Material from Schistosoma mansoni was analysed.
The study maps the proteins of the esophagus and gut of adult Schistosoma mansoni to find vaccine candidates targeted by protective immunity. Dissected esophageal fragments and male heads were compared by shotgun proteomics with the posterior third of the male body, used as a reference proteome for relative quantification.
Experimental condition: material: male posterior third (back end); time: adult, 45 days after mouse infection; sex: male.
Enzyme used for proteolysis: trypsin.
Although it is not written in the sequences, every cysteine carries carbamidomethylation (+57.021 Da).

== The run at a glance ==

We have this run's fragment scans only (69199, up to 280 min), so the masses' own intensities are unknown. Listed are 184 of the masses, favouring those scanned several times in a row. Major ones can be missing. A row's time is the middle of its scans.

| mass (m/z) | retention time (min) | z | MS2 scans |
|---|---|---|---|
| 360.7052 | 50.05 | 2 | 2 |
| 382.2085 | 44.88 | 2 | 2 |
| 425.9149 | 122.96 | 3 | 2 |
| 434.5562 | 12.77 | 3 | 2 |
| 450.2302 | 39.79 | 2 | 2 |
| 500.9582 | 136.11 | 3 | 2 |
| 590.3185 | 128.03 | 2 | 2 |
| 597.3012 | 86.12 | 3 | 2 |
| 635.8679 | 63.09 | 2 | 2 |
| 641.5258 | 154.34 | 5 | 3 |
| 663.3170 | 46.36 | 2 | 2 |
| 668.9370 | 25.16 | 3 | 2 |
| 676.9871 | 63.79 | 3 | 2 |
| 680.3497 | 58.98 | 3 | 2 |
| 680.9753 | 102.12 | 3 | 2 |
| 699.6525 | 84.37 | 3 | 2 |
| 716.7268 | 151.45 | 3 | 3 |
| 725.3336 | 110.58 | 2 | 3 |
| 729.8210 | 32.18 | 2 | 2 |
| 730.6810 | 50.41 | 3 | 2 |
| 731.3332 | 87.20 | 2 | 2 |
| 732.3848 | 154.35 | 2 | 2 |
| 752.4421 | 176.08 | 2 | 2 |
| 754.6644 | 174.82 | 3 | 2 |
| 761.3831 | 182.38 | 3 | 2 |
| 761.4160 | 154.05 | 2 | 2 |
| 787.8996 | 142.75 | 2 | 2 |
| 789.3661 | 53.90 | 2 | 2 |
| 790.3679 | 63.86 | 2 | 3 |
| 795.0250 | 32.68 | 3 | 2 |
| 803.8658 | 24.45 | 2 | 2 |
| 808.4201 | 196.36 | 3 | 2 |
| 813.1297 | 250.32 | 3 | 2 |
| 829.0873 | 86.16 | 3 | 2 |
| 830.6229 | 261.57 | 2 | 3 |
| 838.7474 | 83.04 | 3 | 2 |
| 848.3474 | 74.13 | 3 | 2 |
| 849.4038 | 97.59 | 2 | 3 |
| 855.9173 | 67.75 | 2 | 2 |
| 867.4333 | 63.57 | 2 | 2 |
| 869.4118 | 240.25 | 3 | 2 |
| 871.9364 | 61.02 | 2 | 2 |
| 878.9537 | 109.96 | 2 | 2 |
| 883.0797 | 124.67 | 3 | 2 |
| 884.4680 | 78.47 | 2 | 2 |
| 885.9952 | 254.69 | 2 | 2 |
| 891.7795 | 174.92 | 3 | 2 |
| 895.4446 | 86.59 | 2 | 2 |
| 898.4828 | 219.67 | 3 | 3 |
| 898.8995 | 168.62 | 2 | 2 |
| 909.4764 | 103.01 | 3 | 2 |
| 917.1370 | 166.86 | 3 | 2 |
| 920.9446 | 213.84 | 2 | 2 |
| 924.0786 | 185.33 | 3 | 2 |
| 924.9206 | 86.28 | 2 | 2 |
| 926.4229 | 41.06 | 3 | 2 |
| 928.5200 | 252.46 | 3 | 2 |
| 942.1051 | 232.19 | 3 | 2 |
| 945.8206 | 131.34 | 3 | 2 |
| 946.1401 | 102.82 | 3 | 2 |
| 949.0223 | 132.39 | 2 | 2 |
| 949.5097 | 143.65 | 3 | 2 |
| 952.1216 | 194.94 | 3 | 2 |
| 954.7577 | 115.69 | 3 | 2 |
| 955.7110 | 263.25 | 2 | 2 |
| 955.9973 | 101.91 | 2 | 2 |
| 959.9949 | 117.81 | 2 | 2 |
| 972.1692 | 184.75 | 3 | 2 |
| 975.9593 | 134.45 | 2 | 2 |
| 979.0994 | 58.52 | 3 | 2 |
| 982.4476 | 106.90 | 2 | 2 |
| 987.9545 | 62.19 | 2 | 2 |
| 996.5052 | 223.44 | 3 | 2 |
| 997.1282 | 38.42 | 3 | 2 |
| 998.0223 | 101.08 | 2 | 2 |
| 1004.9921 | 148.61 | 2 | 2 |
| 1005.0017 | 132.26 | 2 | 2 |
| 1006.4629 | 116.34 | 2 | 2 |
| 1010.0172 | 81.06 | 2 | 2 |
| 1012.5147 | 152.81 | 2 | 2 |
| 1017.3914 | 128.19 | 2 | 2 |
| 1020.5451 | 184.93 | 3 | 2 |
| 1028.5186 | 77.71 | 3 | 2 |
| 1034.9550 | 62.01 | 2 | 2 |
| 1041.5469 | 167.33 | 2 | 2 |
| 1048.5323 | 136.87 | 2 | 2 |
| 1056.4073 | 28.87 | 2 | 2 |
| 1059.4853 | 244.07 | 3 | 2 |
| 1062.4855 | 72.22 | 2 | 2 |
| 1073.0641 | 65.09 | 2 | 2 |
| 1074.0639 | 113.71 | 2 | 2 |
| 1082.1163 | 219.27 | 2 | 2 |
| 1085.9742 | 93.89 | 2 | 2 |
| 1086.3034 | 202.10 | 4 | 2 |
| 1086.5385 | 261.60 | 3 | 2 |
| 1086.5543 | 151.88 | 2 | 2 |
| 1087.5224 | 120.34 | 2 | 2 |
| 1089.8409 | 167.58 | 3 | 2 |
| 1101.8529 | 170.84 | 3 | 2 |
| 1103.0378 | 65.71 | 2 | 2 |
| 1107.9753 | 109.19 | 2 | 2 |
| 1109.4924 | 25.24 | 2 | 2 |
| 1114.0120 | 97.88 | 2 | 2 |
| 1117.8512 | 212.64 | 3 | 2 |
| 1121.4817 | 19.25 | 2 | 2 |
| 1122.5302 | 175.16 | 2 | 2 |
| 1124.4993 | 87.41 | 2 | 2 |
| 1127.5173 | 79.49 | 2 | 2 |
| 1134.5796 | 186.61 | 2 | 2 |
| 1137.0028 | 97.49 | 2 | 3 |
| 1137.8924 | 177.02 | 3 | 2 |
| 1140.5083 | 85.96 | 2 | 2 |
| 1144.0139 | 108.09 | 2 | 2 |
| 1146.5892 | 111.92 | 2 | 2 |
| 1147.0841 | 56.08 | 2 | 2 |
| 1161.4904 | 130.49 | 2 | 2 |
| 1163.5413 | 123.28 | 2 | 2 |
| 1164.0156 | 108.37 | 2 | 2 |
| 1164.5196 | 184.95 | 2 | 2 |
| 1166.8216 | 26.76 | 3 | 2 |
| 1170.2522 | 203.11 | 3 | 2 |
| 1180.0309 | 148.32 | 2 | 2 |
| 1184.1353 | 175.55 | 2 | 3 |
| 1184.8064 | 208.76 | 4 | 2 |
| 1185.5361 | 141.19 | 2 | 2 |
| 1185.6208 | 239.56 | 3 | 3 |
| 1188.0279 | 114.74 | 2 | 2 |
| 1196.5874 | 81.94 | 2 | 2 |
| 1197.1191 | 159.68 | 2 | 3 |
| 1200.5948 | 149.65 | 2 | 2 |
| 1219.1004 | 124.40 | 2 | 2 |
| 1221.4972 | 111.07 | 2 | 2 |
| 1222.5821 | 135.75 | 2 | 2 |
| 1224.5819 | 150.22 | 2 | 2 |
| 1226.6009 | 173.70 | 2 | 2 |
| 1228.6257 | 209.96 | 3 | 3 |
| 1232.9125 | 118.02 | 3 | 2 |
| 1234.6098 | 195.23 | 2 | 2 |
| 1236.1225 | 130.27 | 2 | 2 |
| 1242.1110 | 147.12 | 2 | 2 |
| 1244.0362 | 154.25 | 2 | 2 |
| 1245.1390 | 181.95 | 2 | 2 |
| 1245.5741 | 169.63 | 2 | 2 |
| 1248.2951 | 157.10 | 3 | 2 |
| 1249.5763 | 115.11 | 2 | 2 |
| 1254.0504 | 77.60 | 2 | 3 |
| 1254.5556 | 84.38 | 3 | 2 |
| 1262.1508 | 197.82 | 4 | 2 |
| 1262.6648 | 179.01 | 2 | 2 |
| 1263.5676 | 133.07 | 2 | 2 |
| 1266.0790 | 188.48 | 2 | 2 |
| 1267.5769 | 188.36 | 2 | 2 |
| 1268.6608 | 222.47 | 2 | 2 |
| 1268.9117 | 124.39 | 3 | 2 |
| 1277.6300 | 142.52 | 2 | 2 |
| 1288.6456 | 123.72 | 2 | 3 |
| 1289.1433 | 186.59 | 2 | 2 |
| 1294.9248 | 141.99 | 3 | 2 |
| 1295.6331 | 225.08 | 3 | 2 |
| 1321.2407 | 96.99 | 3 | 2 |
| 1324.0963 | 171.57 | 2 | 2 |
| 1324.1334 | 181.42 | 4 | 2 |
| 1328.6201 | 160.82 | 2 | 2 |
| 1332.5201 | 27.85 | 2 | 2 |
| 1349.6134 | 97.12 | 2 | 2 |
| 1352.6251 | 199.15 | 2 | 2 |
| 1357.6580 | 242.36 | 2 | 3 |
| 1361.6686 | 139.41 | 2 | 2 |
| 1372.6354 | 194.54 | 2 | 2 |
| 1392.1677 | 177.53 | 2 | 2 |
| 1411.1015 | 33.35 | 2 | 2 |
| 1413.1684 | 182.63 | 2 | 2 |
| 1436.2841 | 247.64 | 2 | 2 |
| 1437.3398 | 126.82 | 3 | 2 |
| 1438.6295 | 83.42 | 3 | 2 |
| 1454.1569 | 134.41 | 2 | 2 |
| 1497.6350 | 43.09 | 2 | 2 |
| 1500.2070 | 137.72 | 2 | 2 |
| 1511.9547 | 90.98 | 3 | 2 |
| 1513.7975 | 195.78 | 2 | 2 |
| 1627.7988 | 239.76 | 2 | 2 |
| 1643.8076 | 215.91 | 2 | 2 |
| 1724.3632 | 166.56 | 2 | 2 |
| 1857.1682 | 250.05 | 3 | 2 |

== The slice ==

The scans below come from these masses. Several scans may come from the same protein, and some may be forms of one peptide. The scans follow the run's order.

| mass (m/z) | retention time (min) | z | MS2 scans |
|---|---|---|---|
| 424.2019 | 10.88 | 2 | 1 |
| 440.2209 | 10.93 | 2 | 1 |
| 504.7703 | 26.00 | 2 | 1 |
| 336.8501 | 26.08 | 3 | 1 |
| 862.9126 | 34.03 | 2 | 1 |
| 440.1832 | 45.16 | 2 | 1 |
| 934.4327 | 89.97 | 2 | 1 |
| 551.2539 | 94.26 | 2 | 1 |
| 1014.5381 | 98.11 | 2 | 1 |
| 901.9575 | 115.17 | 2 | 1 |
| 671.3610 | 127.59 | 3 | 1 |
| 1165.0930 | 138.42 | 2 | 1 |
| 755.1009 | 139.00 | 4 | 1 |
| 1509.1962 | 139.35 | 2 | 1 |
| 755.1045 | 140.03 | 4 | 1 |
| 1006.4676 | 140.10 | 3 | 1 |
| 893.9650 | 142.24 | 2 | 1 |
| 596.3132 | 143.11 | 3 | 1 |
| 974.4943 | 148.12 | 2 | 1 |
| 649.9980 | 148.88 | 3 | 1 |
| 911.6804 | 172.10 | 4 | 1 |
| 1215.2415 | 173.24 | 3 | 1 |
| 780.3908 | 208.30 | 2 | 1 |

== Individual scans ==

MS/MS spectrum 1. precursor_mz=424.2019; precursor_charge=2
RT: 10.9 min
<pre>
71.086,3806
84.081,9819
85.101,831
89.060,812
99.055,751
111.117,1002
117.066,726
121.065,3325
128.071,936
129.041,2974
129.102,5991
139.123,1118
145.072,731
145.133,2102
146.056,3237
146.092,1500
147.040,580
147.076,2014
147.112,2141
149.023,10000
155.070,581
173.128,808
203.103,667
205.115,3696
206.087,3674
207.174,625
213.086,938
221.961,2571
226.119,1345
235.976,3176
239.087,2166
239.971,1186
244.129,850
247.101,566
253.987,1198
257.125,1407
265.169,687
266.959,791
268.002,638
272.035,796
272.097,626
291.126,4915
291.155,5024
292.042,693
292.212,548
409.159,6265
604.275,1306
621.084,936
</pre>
Assigned peaks: {"imm K-NH3": 84.08, "y1-H2O": 129.10, "y1": 147.11, "b2-H2O": 226.12, "y5": 604.28, "b2": 244.13}
Best hit: KDPDMNK 0.85

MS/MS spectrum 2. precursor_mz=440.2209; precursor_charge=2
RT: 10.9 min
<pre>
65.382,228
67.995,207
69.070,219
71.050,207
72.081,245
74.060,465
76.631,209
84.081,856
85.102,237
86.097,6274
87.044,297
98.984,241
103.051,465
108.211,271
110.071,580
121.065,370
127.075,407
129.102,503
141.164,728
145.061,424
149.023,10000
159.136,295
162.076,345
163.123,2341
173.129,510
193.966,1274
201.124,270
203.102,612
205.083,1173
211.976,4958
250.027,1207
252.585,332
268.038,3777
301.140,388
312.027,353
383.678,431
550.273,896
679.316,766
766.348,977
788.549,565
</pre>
Assigned peaks: {"imm L/I": 86.10, "y6": 766.35, "y4": 550.27, "imm K-NH3": 84.08, "y5": 679.32, "a2": 173.13, "y1-H2O": 129.10, "y6^2": 383.68, "b2": 201.12}
Best hit: LSESCRK 0.90

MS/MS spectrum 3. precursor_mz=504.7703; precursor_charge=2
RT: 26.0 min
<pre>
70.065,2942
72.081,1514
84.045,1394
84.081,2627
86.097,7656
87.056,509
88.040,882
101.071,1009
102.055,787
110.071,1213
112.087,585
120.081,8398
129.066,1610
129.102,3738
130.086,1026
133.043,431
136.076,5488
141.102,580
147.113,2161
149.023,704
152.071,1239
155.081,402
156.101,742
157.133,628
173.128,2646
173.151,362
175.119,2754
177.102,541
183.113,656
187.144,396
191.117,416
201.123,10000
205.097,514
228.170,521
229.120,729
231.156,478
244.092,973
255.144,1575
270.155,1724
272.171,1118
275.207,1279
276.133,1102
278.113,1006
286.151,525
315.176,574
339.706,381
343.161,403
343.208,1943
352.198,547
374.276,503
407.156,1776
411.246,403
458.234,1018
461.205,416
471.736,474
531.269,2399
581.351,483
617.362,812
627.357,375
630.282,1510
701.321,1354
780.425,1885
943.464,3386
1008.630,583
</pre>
Assigned peaks: {"a2": 201.12, "imm L/I": 86.10, "imm Y": 136.08, "y1-H2O": 129.10, "imm K-NH3": 84.08, "y1": 147.11, "y6": 780.43, "YNE internal": 407.16, "imm V": 72.08, "imm E-H2O": 84.05, "y2": 275.21, "y1-NH3": 130.09, "a1": 88.04, "y5": 617.36, "imm E": 102.06, "b2": 229.12, "imm N": 87.06, "y3": 374.28, "NEV internal": 343.16}
Best hit: DIYNEVKK 0.98

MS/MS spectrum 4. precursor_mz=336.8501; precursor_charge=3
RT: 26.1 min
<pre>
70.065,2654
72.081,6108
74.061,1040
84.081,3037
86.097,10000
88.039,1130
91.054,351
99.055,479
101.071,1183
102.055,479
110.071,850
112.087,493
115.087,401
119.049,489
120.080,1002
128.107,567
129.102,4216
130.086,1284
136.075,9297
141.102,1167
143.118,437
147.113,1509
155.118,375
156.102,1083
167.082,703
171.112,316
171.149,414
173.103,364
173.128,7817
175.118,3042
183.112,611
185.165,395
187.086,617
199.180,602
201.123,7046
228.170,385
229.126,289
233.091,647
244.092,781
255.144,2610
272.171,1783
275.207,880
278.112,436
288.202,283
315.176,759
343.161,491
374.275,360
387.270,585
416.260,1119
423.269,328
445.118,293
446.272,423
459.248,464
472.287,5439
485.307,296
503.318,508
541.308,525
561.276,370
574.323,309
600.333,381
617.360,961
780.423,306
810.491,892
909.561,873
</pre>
Same neutral mass as scan 3, at another charge and at about the same time. The peaks in common include scan 3's y1, y2, y3, y5 and y6.
Assigned peaks: {"imm L/I": 86.10, "imm Y": 136.08, "a2": 201.12, "imm V": 72.08, "y1-H2O": 129.10, "imm K-NH3": 84.08, "y1": 147.11, "y1-NH3": 130.09, "a1": 88.04, "y1^2": 74.06, "y5": 617.36, "y2": 275.21, "NE internal": 244.09, "y4": 503.32, "NEV internal": 343.16, "imm E": 102.06, "YN internal": 278.11, "VK internal": 228.17, "y5-NH3": 600.33, "y3": 374.28, "y6": 780.42, "y4-H2O": 485.31}
Best hit: DIYNEVKK 0.99

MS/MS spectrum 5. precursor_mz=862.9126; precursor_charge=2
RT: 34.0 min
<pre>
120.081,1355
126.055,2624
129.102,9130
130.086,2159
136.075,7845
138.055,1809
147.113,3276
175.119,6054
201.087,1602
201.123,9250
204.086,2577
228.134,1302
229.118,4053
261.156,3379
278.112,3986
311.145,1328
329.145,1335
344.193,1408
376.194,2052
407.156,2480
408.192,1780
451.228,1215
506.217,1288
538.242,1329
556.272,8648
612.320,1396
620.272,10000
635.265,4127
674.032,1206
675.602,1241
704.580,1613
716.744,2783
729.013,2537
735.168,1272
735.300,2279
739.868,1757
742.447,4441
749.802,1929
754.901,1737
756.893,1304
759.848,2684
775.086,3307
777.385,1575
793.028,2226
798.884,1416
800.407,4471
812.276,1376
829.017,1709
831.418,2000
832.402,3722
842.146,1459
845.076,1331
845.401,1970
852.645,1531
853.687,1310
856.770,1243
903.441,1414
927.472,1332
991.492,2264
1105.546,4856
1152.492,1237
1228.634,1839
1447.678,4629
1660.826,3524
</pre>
Relative to scan 3, the neutral mass is about 716.28 Da heavier. The peaks in common include scan 3's b2 and y1. Moved by the same mass: scan 3's y2 to 991.49 (y8 here).
Assigned peaks: {"y5": 620.27, "a2": 201.12, "y1-H2O": 129.10, "y5-CH4SO": 556.27, "imm Y": 136.08, "b9": 1105.55, "b5": 635.27, "b2": 229.12, "y2": 261.16, "y1": 147.11, "YNE internal": 407.16, "y6": 735.30, "y8": 991.49, "y1-NH3": 130.09, "b7-NH3": 845.40, "y3": 408.19, "y3-CH4SO": 344.19, "b4": 506.22}
Best hit: DIYNEVKKDPDM[Oxidation]NK 0.99

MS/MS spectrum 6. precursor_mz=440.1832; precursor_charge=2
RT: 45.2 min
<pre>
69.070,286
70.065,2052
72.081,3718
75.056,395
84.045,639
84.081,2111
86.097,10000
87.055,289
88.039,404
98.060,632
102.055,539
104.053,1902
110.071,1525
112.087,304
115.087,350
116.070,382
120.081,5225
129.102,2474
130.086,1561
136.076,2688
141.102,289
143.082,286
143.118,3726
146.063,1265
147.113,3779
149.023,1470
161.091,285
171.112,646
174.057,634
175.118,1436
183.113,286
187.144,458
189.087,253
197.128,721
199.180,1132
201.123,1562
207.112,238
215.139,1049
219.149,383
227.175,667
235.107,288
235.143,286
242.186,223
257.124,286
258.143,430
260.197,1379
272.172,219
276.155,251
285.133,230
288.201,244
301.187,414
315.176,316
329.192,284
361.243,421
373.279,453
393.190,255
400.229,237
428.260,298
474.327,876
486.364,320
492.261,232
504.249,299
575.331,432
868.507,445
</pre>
Assigned peaks: {"y1": 147.11, "y1-H2O": 129.10, "imm K-NH3": 84.08, "imm P": 70.07, "imm M": 104.05, "y1-NH3": 130.09, "a1": 146.06, "imm E-H2O": 84.05, "b1": 174.06, "imm E": 102.06, "y2-H2O": 258.14, "imm D": 88.04, "y4": 504.25, "y2": 276.16}
Best hit: [Acetyl]-MDSPMEK 0.99

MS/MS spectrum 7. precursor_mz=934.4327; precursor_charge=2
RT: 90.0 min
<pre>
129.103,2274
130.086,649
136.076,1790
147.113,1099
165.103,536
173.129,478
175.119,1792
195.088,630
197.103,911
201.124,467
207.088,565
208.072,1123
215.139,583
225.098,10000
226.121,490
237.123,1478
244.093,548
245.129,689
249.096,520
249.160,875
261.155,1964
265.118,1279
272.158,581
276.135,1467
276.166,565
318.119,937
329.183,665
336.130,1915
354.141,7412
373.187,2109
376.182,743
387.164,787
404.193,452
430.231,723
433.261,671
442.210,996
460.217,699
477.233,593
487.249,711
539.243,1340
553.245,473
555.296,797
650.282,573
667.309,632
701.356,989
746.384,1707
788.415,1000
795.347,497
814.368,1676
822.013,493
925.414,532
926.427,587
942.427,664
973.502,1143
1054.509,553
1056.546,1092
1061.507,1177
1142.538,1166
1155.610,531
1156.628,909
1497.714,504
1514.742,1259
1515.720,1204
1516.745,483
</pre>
Assigned peaks: {"b2": 225.10, "b3": 354.14, "y1-H2O": 129.10, "PFQ internal": 373.19, "y2": 261.16, "b3-H2O": 336.13, "imm Y": 136.08, "y6": 814.37, "FQ internal": 276.14, "y4": 539.24, "y12": 1514.74, "y9": 1142.54, "y1": 147.11, "PFQSIQ internal": 701.36, "a2": 197.10, "y3": 376.18, "PFQS internal": 460.22, "PF internal": 245.13, "QSI internal": 329.18, "y7": 942.43, "y1-NH3": 130.09, "y5": 667.31, "b8": 926.43, "y5-NH3": 650.28, "b2-H2O": 207.09, "b9": 1054.51, "precursor-H2O^2": 925.41, "y12-NH3": 1497.71, "b7-H2O": 795.35, "SI-CO internal": 173.13, "SI internal": 201.12, "QFQ internal": 404.19}
Best hit: SHEPFQSIQFQYDNK 0.99

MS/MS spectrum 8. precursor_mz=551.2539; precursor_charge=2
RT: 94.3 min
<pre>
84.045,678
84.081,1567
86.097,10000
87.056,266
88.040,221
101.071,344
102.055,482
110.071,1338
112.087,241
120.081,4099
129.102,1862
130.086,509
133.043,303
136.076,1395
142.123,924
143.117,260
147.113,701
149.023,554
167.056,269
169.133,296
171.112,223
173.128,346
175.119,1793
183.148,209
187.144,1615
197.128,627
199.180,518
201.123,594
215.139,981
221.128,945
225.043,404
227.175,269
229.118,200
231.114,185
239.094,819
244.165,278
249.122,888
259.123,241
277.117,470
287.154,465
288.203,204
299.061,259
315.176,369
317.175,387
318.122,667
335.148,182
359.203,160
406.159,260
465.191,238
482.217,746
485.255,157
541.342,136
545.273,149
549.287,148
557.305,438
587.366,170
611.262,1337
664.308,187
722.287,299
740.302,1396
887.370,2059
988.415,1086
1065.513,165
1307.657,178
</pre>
Assigned peaks: {"imm L/I": 86.10, "imm F": 120.08, "y6": 887.37, "y1": 175.12, "a2": 187.14, "y5": 740.30, "y4": 611.26, "y7": 988.42, "b2": 215.14, "TF-CO internal": 221.13, "TF internal": 249.12, "y3": 482.22, "imm E-H2O": 84.05, "y2-NH3": 318.12, "b2-H2O": 197.13, "imm E": 102.06, "FE internal": 277.12, "imm C(cam)": 133.04, "y5-H2O": 722.29, "FEE internal": 406.16, "imm R-NH3": 112.09, "y3-NH3": 465.19, "TF-H2O internal": 231.11, "y2": 335.15}
Best hit: ITFEEFCR 0.99

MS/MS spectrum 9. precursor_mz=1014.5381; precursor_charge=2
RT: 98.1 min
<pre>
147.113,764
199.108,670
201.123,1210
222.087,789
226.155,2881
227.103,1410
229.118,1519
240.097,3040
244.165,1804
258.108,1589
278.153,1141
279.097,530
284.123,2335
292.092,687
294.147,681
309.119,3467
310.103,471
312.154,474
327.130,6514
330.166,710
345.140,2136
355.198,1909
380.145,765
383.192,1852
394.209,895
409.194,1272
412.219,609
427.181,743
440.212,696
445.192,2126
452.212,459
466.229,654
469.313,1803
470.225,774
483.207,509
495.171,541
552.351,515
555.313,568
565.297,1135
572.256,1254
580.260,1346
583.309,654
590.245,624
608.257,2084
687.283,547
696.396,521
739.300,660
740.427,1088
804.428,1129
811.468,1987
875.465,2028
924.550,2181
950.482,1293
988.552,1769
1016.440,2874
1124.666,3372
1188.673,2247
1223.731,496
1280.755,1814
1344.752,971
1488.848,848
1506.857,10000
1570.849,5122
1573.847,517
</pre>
Assigned peaks: {"y15-CH4SO": 1506.86, "b3-H2O": 327.13, "y15": 1570.85, "y11-CH4SO": 1124.67, "b2-H2O": 240.10, "y2-H2O": 226.16, "PEG internal": 284.12, "y11": 1188.67, "y9-CH4SO": 924.55, "b3": 345.14, "y8": 875.47, "y8-CH4SO": 811.47, "PEGV internal": 383.19, "y13-CH4SO": 1280.76, "y2": 244.17, "y4": 469.31, "y9": 988.55, "b2": 258.11, "y7": 804.43, "y7-CH4SO": 740.43, "y13": 1344.75, "PEGVS internal": 470.23, "y1": 147.11, "b4-H2O": 440.21, "PEGVSI internal": 583.31, "y5-CH4SO": 552.35, "y12-CH4SO": 1223.73}
Best hit: EQSLPEGVSIIASTM[Oxidation]PKPK 0.99

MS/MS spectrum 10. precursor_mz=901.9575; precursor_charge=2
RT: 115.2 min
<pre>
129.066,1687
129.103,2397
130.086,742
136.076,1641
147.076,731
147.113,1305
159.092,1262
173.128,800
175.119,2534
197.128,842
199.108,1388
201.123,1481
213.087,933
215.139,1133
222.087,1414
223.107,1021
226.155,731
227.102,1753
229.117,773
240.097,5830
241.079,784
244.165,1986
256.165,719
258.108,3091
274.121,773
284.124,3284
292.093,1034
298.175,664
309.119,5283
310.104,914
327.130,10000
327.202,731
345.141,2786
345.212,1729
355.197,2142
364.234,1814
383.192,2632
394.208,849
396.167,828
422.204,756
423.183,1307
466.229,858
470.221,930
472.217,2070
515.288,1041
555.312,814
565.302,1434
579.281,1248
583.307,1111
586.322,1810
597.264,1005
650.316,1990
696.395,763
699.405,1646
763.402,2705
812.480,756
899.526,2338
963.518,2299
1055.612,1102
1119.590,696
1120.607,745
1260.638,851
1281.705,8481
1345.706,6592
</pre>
Relative to scan 9, this peptide measures about 225.16 Da lighter. Recurring here: scan 9's b2, b3, y1 and y2. Shifted by that mass: that scan's y7 to 579.28 (y5 here), y8 to 650.32 (y6 here), y9 to 763.40 (y7 here), y11 to 963.52 (y9 here), y15 to 1345.71 (y13 here).
Assigned peaks: {"b3-H2O": 327.13, "y13-CH4SO": 1281.71, "y13": 1345.71, "b2-H2O": 240.10, "PEG internal": 284.12, "b2": 258.11, "b3": 345.14, "y7": 763.40, "PEGV internal": 383.19, "y1-H2O": 129.10, "y9": 963.52, "y6": 650.32, "y2": 244.17, "y6-CH4SO": 586.32, "y7-CH4SO": 699.41, "y1": 147.11, "y5": 579.28, "PEGVSI internal": 583.31, "y11-CH4SO": 1055.61, "PEGVS internal": 470.22, "b2-NH3": 241.08, "y1-NH3": 130.09, "y2-H2O": 226.16, "y3-CH4SO": 327.20, "SLP internal": 298.18}
Best hit: EQSLPEGVSIIASTM[Oxidation]PK 0.95

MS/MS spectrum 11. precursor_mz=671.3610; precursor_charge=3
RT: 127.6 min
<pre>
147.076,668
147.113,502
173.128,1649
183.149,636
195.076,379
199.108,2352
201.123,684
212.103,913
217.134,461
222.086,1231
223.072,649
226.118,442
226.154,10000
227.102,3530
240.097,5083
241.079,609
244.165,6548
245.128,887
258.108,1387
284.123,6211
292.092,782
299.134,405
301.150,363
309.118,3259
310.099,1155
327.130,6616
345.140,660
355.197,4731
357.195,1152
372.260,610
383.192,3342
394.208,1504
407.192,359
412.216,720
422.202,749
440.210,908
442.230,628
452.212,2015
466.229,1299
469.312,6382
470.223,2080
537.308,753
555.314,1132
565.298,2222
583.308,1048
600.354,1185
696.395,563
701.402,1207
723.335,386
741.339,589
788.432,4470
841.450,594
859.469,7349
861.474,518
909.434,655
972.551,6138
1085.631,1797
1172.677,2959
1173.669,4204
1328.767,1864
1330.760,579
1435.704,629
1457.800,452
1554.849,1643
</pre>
Compared with scan 9, this peptide measures about 16.00 Da lighter. Recurring here: scan 9's b2, b3, y1, y2 and y4. Shifted by that mass: scan 9's y7 to 788.43, y8 to 859.47, y9 to 972.55, y11 to 1172.68, y13 to 1328.77.
Assigned peaks: {"y2-H2O": 226.15, "y8": 859.47, "b3-H2O": 327.13, "y2": 244.17, "y4": 469.31, "PEG internal": 284.12, "y9": 972.55, "b2-H2O": 240.10, "y7": 788.43, "PE internal": 227.10, "PEGV internal": 383.19, "y11": 1172.68, "PE-CO internal": 199.11, "PEGVS internal": 470.22, "y13": 1328.77, "y10": 1085.63, "SL-CO internal": 173.13, "y15": 1554.85, "b2": 258.11, "y6": 701.40, "y5": 600.35, "MPK internal": 357.20, "PEGVSI internal": 583.31, "b4-H2O": 440.21, "SL internal": 201.12, "b3": 345.14, "b9-H2O": 909.43, "y3": 372.26, "b2-NH3": 241.08, "b7": 741.34, "y1": 147.11, "y14": 1457.80, "b7-H2O": 723.34}
Best hit: EQSLPEGVSIIASTMPKPK 0.99

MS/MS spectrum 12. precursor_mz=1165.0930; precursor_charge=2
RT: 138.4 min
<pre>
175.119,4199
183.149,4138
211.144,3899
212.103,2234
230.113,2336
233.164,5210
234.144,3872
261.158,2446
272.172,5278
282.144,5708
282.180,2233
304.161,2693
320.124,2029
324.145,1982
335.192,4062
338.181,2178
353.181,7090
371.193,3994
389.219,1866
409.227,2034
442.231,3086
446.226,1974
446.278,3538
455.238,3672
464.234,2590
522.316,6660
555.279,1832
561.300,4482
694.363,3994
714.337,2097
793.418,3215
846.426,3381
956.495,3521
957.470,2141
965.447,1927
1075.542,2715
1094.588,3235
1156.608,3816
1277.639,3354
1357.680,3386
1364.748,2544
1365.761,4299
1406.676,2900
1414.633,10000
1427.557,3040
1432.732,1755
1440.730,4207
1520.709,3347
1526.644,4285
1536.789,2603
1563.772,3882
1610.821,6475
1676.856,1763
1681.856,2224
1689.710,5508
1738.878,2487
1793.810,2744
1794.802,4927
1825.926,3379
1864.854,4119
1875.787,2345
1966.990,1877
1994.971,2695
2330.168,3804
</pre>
Assigned peaks: {"a2": 233.16, "y3": 335.19, "y14": 1563.77, "y2": 234.14, "precursor-NH3^2": 1156.61, "b17": 1994.97, "b13": 1536.79, "y4": 464.23, "b11": 1364.75, "b2": 261.16, "y4-H2O": 446.23, "y9": 965.45, "a17": 1966.99, "b3": 389.22, "y15": 1676.86}
Best hit: FIQTYLTLLRDGDETVETSK 0.90
Likely interfering peptide: GVVPLAGTDNETTTQGLDDLASR [z=2] - y1 175.12, y5 561.30, y8 846.43, y13 1406.68, y14 1520.71, y17 1793.81

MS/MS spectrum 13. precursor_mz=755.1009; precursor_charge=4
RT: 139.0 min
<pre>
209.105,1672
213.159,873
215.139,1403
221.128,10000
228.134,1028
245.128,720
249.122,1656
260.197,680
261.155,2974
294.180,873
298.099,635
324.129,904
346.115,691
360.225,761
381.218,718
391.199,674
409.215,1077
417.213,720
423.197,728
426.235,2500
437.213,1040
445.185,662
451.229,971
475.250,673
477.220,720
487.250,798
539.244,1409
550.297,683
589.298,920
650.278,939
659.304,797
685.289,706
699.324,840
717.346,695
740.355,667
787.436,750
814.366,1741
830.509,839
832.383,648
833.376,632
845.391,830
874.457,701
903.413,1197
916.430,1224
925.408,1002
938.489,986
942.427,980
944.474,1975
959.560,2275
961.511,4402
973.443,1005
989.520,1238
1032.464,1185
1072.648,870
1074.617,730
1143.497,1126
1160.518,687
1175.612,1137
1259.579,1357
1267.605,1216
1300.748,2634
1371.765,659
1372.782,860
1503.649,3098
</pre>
Against scan 7, the neutral mass is about 1149.52 Da heavier. Shared peaks include that scan's y2, y4, y6 and y7. Shifted by that mass: scan 7's b3 to 1503.65 (b13 here).
Assigned peaks: {"b13": 1503.65, "y2": 261.16, "y6": 814.37, "y4": 539.24, "b8": 916.43, "b4": 409.22, "b17-NH3^2": 973.44, "y7-NH3": 925.41, "y7": 942.43, "y5-NH3": 650.28, "b7": 845.39, "b6": 659.30, "b7^2": 423.20, "b4-H2O": 391.20}
Best hit: AVTHSYWASFSHEPFQSIQFQYDNK 0.90

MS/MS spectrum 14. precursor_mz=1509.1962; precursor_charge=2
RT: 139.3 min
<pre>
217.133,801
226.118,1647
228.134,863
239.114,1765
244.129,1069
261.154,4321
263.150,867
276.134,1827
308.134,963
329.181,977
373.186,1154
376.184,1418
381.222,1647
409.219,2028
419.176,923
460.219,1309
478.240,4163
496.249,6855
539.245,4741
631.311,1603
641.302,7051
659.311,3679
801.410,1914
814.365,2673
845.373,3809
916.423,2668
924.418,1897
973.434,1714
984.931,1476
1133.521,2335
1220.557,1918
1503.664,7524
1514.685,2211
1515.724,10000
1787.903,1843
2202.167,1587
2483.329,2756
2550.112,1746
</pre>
Same neutral mass as scan 13, at another charge and at about the same time. Shared peaks include scan 13's b4, b6, b8, b13, y2, y4 and y6.
Assigned peaks: {"b13": 1503.66, "b6-H2O": 641.30, "b5": 496.25, "y4": 539.25, "y2": 261.15, "b5-H2O": 478.24, "b6": 659.31, "y6": 814.37, "b8": 916.42, "b4": 409.22, "y7-H2O": 924.42, "FQ internal": 276.13, "TH internal": 239.11, "b17-NH3^2": 973.43, "a4": 381.22, "y3": 376.18, "PFQS internal": 460.22, "PFQ internal": 373.19, "y2-NH3": 244.13, "QSI internal": 329.18}
Best hit: AVTHSYWASFSHEPFQSIQFQYDNK 0.90

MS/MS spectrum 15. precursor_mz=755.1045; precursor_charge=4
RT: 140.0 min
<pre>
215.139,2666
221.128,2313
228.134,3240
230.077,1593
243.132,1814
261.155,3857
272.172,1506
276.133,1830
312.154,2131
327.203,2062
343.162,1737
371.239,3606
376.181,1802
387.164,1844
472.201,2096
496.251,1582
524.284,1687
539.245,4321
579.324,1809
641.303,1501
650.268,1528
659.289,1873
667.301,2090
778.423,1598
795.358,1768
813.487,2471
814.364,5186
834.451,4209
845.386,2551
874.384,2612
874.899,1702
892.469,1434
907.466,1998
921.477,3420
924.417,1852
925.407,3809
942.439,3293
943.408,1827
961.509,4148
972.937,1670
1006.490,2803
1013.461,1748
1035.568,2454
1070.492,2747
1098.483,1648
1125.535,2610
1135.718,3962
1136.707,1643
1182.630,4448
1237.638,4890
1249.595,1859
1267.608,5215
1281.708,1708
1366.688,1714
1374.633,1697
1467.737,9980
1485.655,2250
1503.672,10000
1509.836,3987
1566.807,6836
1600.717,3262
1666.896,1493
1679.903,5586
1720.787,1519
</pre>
The same neutral mass as scan 14, in a different charge state. Shared peaks include scan 14's b5, b13, y2, y3, y4 and y6.
Assigned peaks: {"b13": 1503.67, "y6": 814.36, "y4": 539.25, "y2": 261.16, "y7-NH3": 925.41, "y7": 942.44, "b14": 1600.72, "b15^2": 874.38, "y9-NH3": 1125.54, "b7": 845.39, "b13-H2O": 1485.66, "y5": 667.30, "y7-H2O": 924.42, "y3": 376.18, "b12": 1374.63, "b17-H2O^2": 972.94, "b5": 496.25, "y5-NH3": 650.27, "b6-H2O": 641.30}
Best hit: AVTHSYWASFSHEPFQSIQFQYDNK 0.99

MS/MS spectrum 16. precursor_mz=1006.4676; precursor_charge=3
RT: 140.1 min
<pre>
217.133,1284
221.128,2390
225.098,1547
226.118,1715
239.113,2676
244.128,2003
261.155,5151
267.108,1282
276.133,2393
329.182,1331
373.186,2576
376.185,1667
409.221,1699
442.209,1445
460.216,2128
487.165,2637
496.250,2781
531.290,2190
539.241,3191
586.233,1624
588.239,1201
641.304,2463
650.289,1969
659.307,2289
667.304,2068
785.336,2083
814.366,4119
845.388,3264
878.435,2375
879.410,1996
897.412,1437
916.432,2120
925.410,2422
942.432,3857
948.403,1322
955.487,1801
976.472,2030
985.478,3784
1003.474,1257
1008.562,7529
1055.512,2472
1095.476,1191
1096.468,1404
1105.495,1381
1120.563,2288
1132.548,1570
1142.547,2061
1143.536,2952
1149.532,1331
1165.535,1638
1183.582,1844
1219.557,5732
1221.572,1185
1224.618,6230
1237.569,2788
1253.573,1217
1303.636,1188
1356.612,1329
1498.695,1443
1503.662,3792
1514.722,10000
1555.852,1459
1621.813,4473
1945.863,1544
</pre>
The same neutral mass as scan 14, in a different charge state. Recurring here: that scan's b5, b6, b8, b13, y2, y3, y4 and y6.
Assigned peaks: {"y12": 1514.72, "b11-H2O": 1219.56, "y2": 261.16, "y6": 814.37, "y7": 942.43, "b13": 1503.66, "b7": 845.39, "y4": 539.24, "b11": 1237.57, "b5": 496.25, "TH internal": 239.11, "PFQ internal": 373.19, "y8": 1055.51, "b6-H2O": 641.30, "y7-NH3": 925.41, "FQ internal": 276.13, "b6": 659.31, "PFQS internal": 460.22, "b8": 916.43, "y5": 667.30, "y9": 1142.55, "y2-NH3": 244.13, "b4": 409.22, "y3": 376.19, "HS internal": 225.10, "b17-NH3": 1945.86, "QSI internal": 329.18, "b12-H2O": 1356.61, "HE internal": 267.11, "b9": 1003.47, "y10-NH3": 1253.57}
Best hit: AVTHSYWASFSHEPFQSIQFQYDNK 0.99

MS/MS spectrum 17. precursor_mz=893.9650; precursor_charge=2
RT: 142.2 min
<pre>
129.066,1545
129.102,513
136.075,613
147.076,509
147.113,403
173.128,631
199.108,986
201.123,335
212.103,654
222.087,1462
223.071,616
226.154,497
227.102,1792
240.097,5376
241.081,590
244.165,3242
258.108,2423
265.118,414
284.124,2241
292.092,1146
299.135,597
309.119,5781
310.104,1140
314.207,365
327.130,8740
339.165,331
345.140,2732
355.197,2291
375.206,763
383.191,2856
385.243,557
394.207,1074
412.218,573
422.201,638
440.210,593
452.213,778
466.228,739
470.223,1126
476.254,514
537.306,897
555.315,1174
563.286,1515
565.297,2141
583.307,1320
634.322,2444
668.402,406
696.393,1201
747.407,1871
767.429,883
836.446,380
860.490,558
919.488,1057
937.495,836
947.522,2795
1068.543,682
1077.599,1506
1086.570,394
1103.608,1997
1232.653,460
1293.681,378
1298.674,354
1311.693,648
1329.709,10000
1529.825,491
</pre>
Compared with scan 10, the neutral mass is about 15.98 Da lighter. The peaks in common include that scan's b2, b3, y1 and y2. Moved by the same mass: that scan's y5 to 563.29, y6 to 634.32, y7 to 747.41, y9 to 947.52, y13 to 1329.71.
Assigned peaks: {"y13": 1329.71, "b3-H2O": 327.13, "b2-H2O": 240.10, "y2": 244.17, "PEGV internal": 383.19, "y9": 947.52, "b3": 345.14, "y6": 634.32, "b2": 258.11, "PEG internal": 284.12, "y11": 1103.61, "y7": 747.41, "PE internal": 227.10, "y5": 563.29, "PEGVSI internal": 583.31, "PEGVS internal": 470.22, "PE-CO internal": 199.11, "y3": 375.21, "SL-CO internal": 173.13, "b4-H2O": 440.21, "b2-NH3": 241.08, "y8": 860.49, "SIIA internal": 385.24, "y4": 476.25, "y1-H2O": 129.10, "y2-H2O": 226.15, "y15": 1529.83, "y12": 1232.65, "y1": 147.11, "SII internal": 314.21, "SL internal": 201.12}
Best hit: EQSLPEGVSIIASTMPK 0.99

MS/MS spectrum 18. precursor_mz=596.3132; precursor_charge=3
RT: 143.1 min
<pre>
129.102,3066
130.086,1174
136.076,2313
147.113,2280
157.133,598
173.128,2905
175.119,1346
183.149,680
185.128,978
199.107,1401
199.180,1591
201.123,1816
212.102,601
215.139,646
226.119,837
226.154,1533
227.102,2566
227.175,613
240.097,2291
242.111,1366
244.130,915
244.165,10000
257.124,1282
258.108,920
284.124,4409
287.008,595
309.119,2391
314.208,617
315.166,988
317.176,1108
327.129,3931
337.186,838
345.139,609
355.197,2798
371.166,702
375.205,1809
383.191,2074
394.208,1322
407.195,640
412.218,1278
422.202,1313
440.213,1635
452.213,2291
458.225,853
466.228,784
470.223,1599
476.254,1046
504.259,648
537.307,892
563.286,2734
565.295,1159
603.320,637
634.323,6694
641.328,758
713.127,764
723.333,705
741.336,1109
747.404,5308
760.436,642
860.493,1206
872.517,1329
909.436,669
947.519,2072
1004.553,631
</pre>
Same neutral mass as scan 17, in a different charge state. Recurring here: that scan's y2, y3, y4, y5, y6, y7, y8 and y9.
Assigned peaks: {"y2": 244.17, "y6": 634.32, "y7": 747.40, "PEG internal": 284.12, "b3-H2O": 327.13, "y1-H2O": 129.10, "SL-CO internal": 173.13, "y5": 563.29, "PE internal": 227.10, "b2-H2O": 240.10, "y1": 147.11, "PEGV internal": 383.19, "y9": 947.52, "SL internal": 201.12, "y3": 375.21, "b4-H2O": 440.21, "PEGVS internal": 470.22, "II-CO internal": 199.18, "y2-H2O": 226.15, "PE-CO internal": 199.11, "y8": 860.49, "y1-NH3": 130.09, "b7": 741.34, "y4": 476.25, "IA internal": 185.13, "b2": 258.11, "GVS internal": 244.13, "b4": 458.23, "GVS-H2O internal": 226.12, "b7-H2O": 723.33, "b9-H2O": 909.44, "SII internal": 314.21, "II internal": 227.18, "b3": 345.14, "IA-CO internal": 157.13}
Best hit: EQSLPEGVSIIASTMPK 0.99

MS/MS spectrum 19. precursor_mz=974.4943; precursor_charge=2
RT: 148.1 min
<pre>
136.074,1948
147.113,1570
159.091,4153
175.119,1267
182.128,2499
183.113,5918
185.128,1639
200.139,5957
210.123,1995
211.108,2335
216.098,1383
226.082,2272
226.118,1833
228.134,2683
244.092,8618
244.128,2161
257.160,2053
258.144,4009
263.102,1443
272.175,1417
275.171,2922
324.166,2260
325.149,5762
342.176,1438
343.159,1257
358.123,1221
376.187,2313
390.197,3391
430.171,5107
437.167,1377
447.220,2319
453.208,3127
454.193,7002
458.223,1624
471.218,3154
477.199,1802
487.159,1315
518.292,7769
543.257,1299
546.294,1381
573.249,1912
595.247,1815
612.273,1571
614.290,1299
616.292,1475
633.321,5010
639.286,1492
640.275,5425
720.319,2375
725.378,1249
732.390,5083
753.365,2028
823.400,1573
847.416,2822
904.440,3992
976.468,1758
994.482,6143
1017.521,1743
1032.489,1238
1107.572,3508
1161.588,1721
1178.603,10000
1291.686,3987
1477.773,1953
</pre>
Assigned peaks: {"y10": 1178.60, "NE internal": 244.09, "y4": 518.29, "b4-NH3": 454.19, "y8": 994.48, "a2": 200.14, "b3-NH3": 325.15, "b5-NH3": 640.28, "NEW internal": 430.17, "y6": 732.39, "y5": 633.32, "imm W": 159.09, "y2-NH3": 258.14, "y11": 1291.69, "y9": 1107.57, "y3": 390.20, "b4": 471.22, "b4-H2O": 453.21, "y2": 275.17, "y7": 847.42, "b2": 228.13, "b2-NH3": 211.11, "ALFD internal": 447.22, "LFD internal": 376.19, "NE-H2O internal": 226.08, "b3-H2O": 324.17, "DK internal": 244.13, "y2-H2O": 257.16, "b2-H2O": 210.12, "y12": 1477.77, "FDVD internal": 477.20, "y8-H2O": 976.47, "y10-NH3": 1161.59, "IA internal": 185.13, "DVDK internal": 458.22, "y1": 147.11, "b5-H2O": 639.29, "y5-NH3": 616.29, "FD internal": 263.10, "b3": 342.18, "NE-CO internal": 216.10, "NEWI internal": 543.26, "VNE internal": 343.16}
Best hit: QVNEWIALFDVDKDQK 0.99

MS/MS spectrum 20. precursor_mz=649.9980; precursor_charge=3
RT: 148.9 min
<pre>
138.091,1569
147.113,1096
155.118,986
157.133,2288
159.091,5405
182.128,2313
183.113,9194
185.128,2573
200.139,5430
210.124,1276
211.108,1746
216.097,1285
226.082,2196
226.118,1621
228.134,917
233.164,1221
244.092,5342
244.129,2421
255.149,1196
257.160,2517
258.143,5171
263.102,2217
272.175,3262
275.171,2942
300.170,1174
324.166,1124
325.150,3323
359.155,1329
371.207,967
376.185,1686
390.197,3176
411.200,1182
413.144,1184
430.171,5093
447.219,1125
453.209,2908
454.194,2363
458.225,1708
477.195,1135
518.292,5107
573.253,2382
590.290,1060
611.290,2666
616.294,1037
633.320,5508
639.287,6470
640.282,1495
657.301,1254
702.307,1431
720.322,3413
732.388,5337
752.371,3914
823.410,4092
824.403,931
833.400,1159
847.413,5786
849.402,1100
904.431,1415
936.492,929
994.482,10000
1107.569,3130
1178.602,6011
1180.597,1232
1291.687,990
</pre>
Same neutral mass as scan 19, at another charge. Recurring here: that scan's y4, y5, y6, y7, y8, y9, y10 and y11.
Assigned peaks: {"y8": 994.48, "b5-H2O": 639.29, "y10": 1178.60, "y7": 847.41, "y5": 633.32, "a2": 200.14, "imm W": 159.09, "NE internal": 244.09, "y6": 732.39, "y2-NH3": 258.14, "y4": 518.29, "NEW internal": 430.17, "b7-H2O": 823.41, "b6-H2O": 752.37, "b3-NH3": 325.15, "WI-CO internal": 272.18, "y3": 390.20, "y9": 1107.57, "y2": 275.17, "b4-H2O": 453.21, "IA internal": 185.13, "y2-H2O": 257.16, "DK internal": 244.13, "b4-NH3": 454.19, "IA-CO internal": 157.13, "FD internal": 263.10, "NE-H2O internal": 226.08, "b2-NH3": 211.11, "DVDK internal": 458.23, "LFD internal": 376.19, "y2^2": 138.09, "DKD internal": 359.16, "NE-CO internal": 216.10, "b2-H2O": 210.12, "b5": 657.30, "WI internal": 300.17, "FDVD internal": 477.20, "ALFD internal": 447.22, "b3-H2O": 324.17, "y1": 147.11, "y5-NH3": 616.29, "y11": 1291.69, "WIA internal": 371.21, "b8-H2O": 936.49, "b2": 228.13}
Best hit: QVNEWIALFDVDKDQK 0.99

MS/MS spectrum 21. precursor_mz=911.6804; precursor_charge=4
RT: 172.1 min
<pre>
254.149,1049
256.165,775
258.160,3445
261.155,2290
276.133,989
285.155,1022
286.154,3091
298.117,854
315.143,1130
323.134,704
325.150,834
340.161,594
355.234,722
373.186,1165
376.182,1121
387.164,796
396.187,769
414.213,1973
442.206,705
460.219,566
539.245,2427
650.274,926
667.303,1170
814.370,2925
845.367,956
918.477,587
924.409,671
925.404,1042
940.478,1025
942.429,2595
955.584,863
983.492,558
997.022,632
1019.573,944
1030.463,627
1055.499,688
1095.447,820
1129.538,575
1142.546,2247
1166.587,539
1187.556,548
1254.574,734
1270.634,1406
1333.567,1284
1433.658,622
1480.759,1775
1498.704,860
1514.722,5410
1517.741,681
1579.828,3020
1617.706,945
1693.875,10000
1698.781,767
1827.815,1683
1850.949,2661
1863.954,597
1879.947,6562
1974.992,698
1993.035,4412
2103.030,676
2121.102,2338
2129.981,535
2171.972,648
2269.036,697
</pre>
Against scan 15, the neutral mass is about 626.30 Da heavier. Shared peaks include scan 15's y2, y3, y4, y5, y6 and y7. Moved by the same mass, divided by the ion's charge: scan 15's b13 to 2129.98 (b18 here), b15^2 to 1187.56 (b20^2 here).
Assigned peaks: {"y12": 1514.72, "a2": 258.16, "b2": 286.15, "y6": 814.37, "y7": 942.43, "y4": 539.25, "y2": 261.16, "y9": 1142.55, "b3": 414.21, "y5": 667.30, "PFQ internal": 373.19, "y3": 376.18, "y7-NH3": 925.40, "VNA internal": 285.16, "y5-NH3": 650.27, "y5-H2O^2": 325.15, "PFQS internal": 460.22, "b20^2": 1187.56, "b18": 2129.98}
Best hit: VWQVNAVTHSYWASFSHEPFQSIQFQYDNK 0.90

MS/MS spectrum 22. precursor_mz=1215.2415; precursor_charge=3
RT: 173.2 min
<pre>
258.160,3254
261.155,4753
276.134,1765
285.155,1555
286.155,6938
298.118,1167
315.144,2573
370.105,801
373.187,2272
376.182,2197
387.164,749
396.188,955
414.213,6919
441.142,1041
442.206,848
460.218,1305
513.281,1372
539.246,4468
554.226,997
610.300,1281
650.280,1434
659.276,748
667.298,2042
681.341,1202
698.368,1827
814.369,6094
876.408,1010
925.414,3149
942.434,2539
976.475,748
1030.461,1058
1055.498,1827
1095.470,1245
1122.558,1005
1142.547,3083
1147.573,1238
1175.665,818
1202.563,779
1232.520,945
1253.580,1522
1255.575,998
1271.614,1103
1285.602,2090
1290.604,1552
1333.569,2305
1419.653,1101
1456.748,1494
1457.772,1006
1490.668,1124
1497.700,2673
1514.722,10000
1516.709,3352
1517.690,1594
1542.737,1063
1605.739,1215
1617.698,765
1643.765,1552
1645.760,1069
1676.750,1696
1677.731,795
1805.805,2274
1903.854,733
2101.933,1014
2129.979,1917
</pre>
Same neutral mass as scan 21, at another charge. Recurring here: that scan's y2, y3, y4, y5, y6, y7, y9 and y12.
Assigned peaks: {"y12": 1514.72, "b2": 286.16, "b3": 414.21, "y6": 814.37, "y2": 261.16, "y4": 539.25, "a2": 258.16, "y7-NH3": 925.41, "y9": 1142.55, "y12-NH3": 1497.70, "WQ internal": 315.14, "y7": 942.43, "PFQ internal": 373.19, "y3": 376.18, "y5": 667.30, "b18": 2129.98, "b6": 698.37, "y8": 1055.50, "FQ internal": 276.13, "VNA internal": 285.16, "y13": 1643.77, "y10-NH3": 1253.58, "y5-NH3": 650.28, "b4": 513.28, "PFQS internal": 460.22, "b5-NH3": 610.30, "b6-NH3": 681.34, "b13": 1542.74, "y17": 2101.93, "b10": 1122.56, "FQYD internal": 554.23}
Best hit: VWQVNAVTHSYWASFSHEPFQSIQFQYDNK 0.99

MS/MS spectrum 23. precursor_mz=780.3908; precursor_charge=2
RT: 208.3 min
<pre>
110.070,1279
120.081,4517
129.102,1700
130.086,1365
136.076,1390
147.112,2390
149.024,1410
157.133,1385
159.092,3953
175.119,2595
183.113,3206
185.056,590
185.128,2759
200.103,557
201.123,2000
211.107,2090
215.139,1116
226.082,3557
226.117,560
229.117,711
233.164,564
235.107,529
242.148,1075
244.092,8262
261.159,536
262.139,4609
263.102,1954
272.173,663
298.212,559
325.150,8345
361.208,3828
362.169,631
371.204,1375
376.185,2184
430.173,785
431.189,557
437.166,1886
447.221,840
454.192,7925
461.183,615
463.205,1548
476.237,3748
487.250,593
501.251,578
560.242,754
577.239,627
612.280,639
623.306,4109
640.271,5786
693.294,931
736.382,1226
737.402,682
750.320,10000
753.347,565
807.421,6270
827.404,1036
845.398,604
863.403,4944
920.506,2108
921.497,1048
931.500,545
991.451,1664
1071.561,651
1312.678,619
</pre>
Assigned peaks: {"b3": 325.15, "NE internal": 244.09, "b4": 454.19, "y7": 807.42, "b5": 640.27, "y2": 262.14, "imm F": 120.08, "y5": 623.31, "imm W": 159.09, "y3": 361.21, "y4": 476.24, "NE-H2O internal": 226.08, "a2": 183.11, "IA internal": 185.13, "y1": 147.11, "LFD internal": 376.19, "y8": 920.51, "b2": 211.11, "FD internal": 263.10, "b4-NH3": 437.17, "y1-H2O": 129.10, "IA-CO internal": 157.13, "WIA internal": 371.20, "y1-NH3": 130.09, "y6": 736.38, "ALFD internal": 447.22, "NEW internal": 430.17, "a5": 612.28, "FDV internal": 362.17, "b6": 753.35, "LF-CO internal": 233.16, "IAL internal": 298.21, "LF internal": 261.16, "FD-CO internal": 235.11}
Best hit: [Gln->pyro-Glu]-QVNEWIALFDVDK 0.99

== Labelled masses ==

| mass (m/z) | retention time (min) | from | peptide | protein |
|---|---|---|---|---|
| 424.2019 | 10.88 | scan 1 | KDPDMNK | SM21.7 |
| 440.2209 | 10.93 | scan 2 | LSESCRK | SM21.7 |
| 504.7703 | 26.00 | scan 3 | DIYNEVKK | SM21.7 |
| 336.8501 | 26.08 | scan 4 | DIYNEVKK | SM21.7 |
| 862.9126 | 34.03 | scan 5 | DIYNEVKKDPDM[Oxidation]NK | SM21.7 |
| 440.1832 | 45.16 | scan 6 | [Acetyl]-MDSPMEK | SM21.7 |
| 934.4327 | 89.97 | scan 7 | SHEPFQSIQFQYDNK | SM21.7 |
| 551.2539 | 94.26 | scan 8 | ITFEEFCR | SM21.7 |
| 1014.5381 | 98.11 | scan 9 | EQSLPEGVSIIASTM[Oxidation]PKPK | SM21.7 |
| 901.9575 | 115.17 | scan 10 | EQSLPEGVSIIASTM[Oxidation]PK | SM21.7 |
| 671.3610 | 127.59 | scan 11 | EQSLPEGVSIIASTMPKPK | SM21.7 |
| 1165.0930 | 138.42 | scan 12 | FIQTYLTLLRDGDETVETSK | SM21.7 |
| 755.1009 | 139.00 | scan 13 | AVTHSYWASFSHEPFQSIQFQYDNK | SM21.7 |
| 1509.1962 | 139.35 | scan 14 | AVTHSYWASFSHEPFQSIQFQYDNK | SM21.7 |
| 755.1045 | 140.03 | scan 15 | AVTHSYWASFSHEPFQSIQFQYDNK | SM21.7 |
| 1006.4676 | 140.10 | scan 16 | AVTHSYWASFSHEPFQSIQFQYDNK | SM21.7 |
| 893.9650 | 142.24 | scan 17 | EQSLPEGVSIIASTMPK | SM21.7 |
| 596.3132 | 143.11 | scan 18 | EQSLPEGVSIIASTMPK | SM21.7 |
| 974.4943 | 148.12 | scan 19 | QVNEWIALFDVDKDQK | SM21.7 |
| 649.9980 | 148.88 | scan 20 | QVNEWIALFDVDKDQK | SM21.7 |
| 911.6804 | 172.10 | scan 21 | VWQVNAVTHSYWASFSHEPFQSIQFQYDNK | SM21.7 |
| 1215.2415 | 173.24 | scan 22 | VWQVNAVTHSYWASFSHEPFQSIQFQYDNK | SM21.7 |
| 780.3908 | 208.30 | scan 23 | [Gln->pyro-Glu]-QVNEWIALFDVDK | SM21.7 |

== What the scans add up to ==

- Scans 1, 2, 3, 4, 5, 6, 7, 8, 9, 10, 11, 12, 13, 14, 15, 16, 17, 18, 19, 20, 21, 22 and 23: 14 peptides of Antigen Sm21.7 (SM21.7, P32070). These scans cover residues 1-34, 41-64, 88-106, 116-129 and 145-174 of its 184 residues.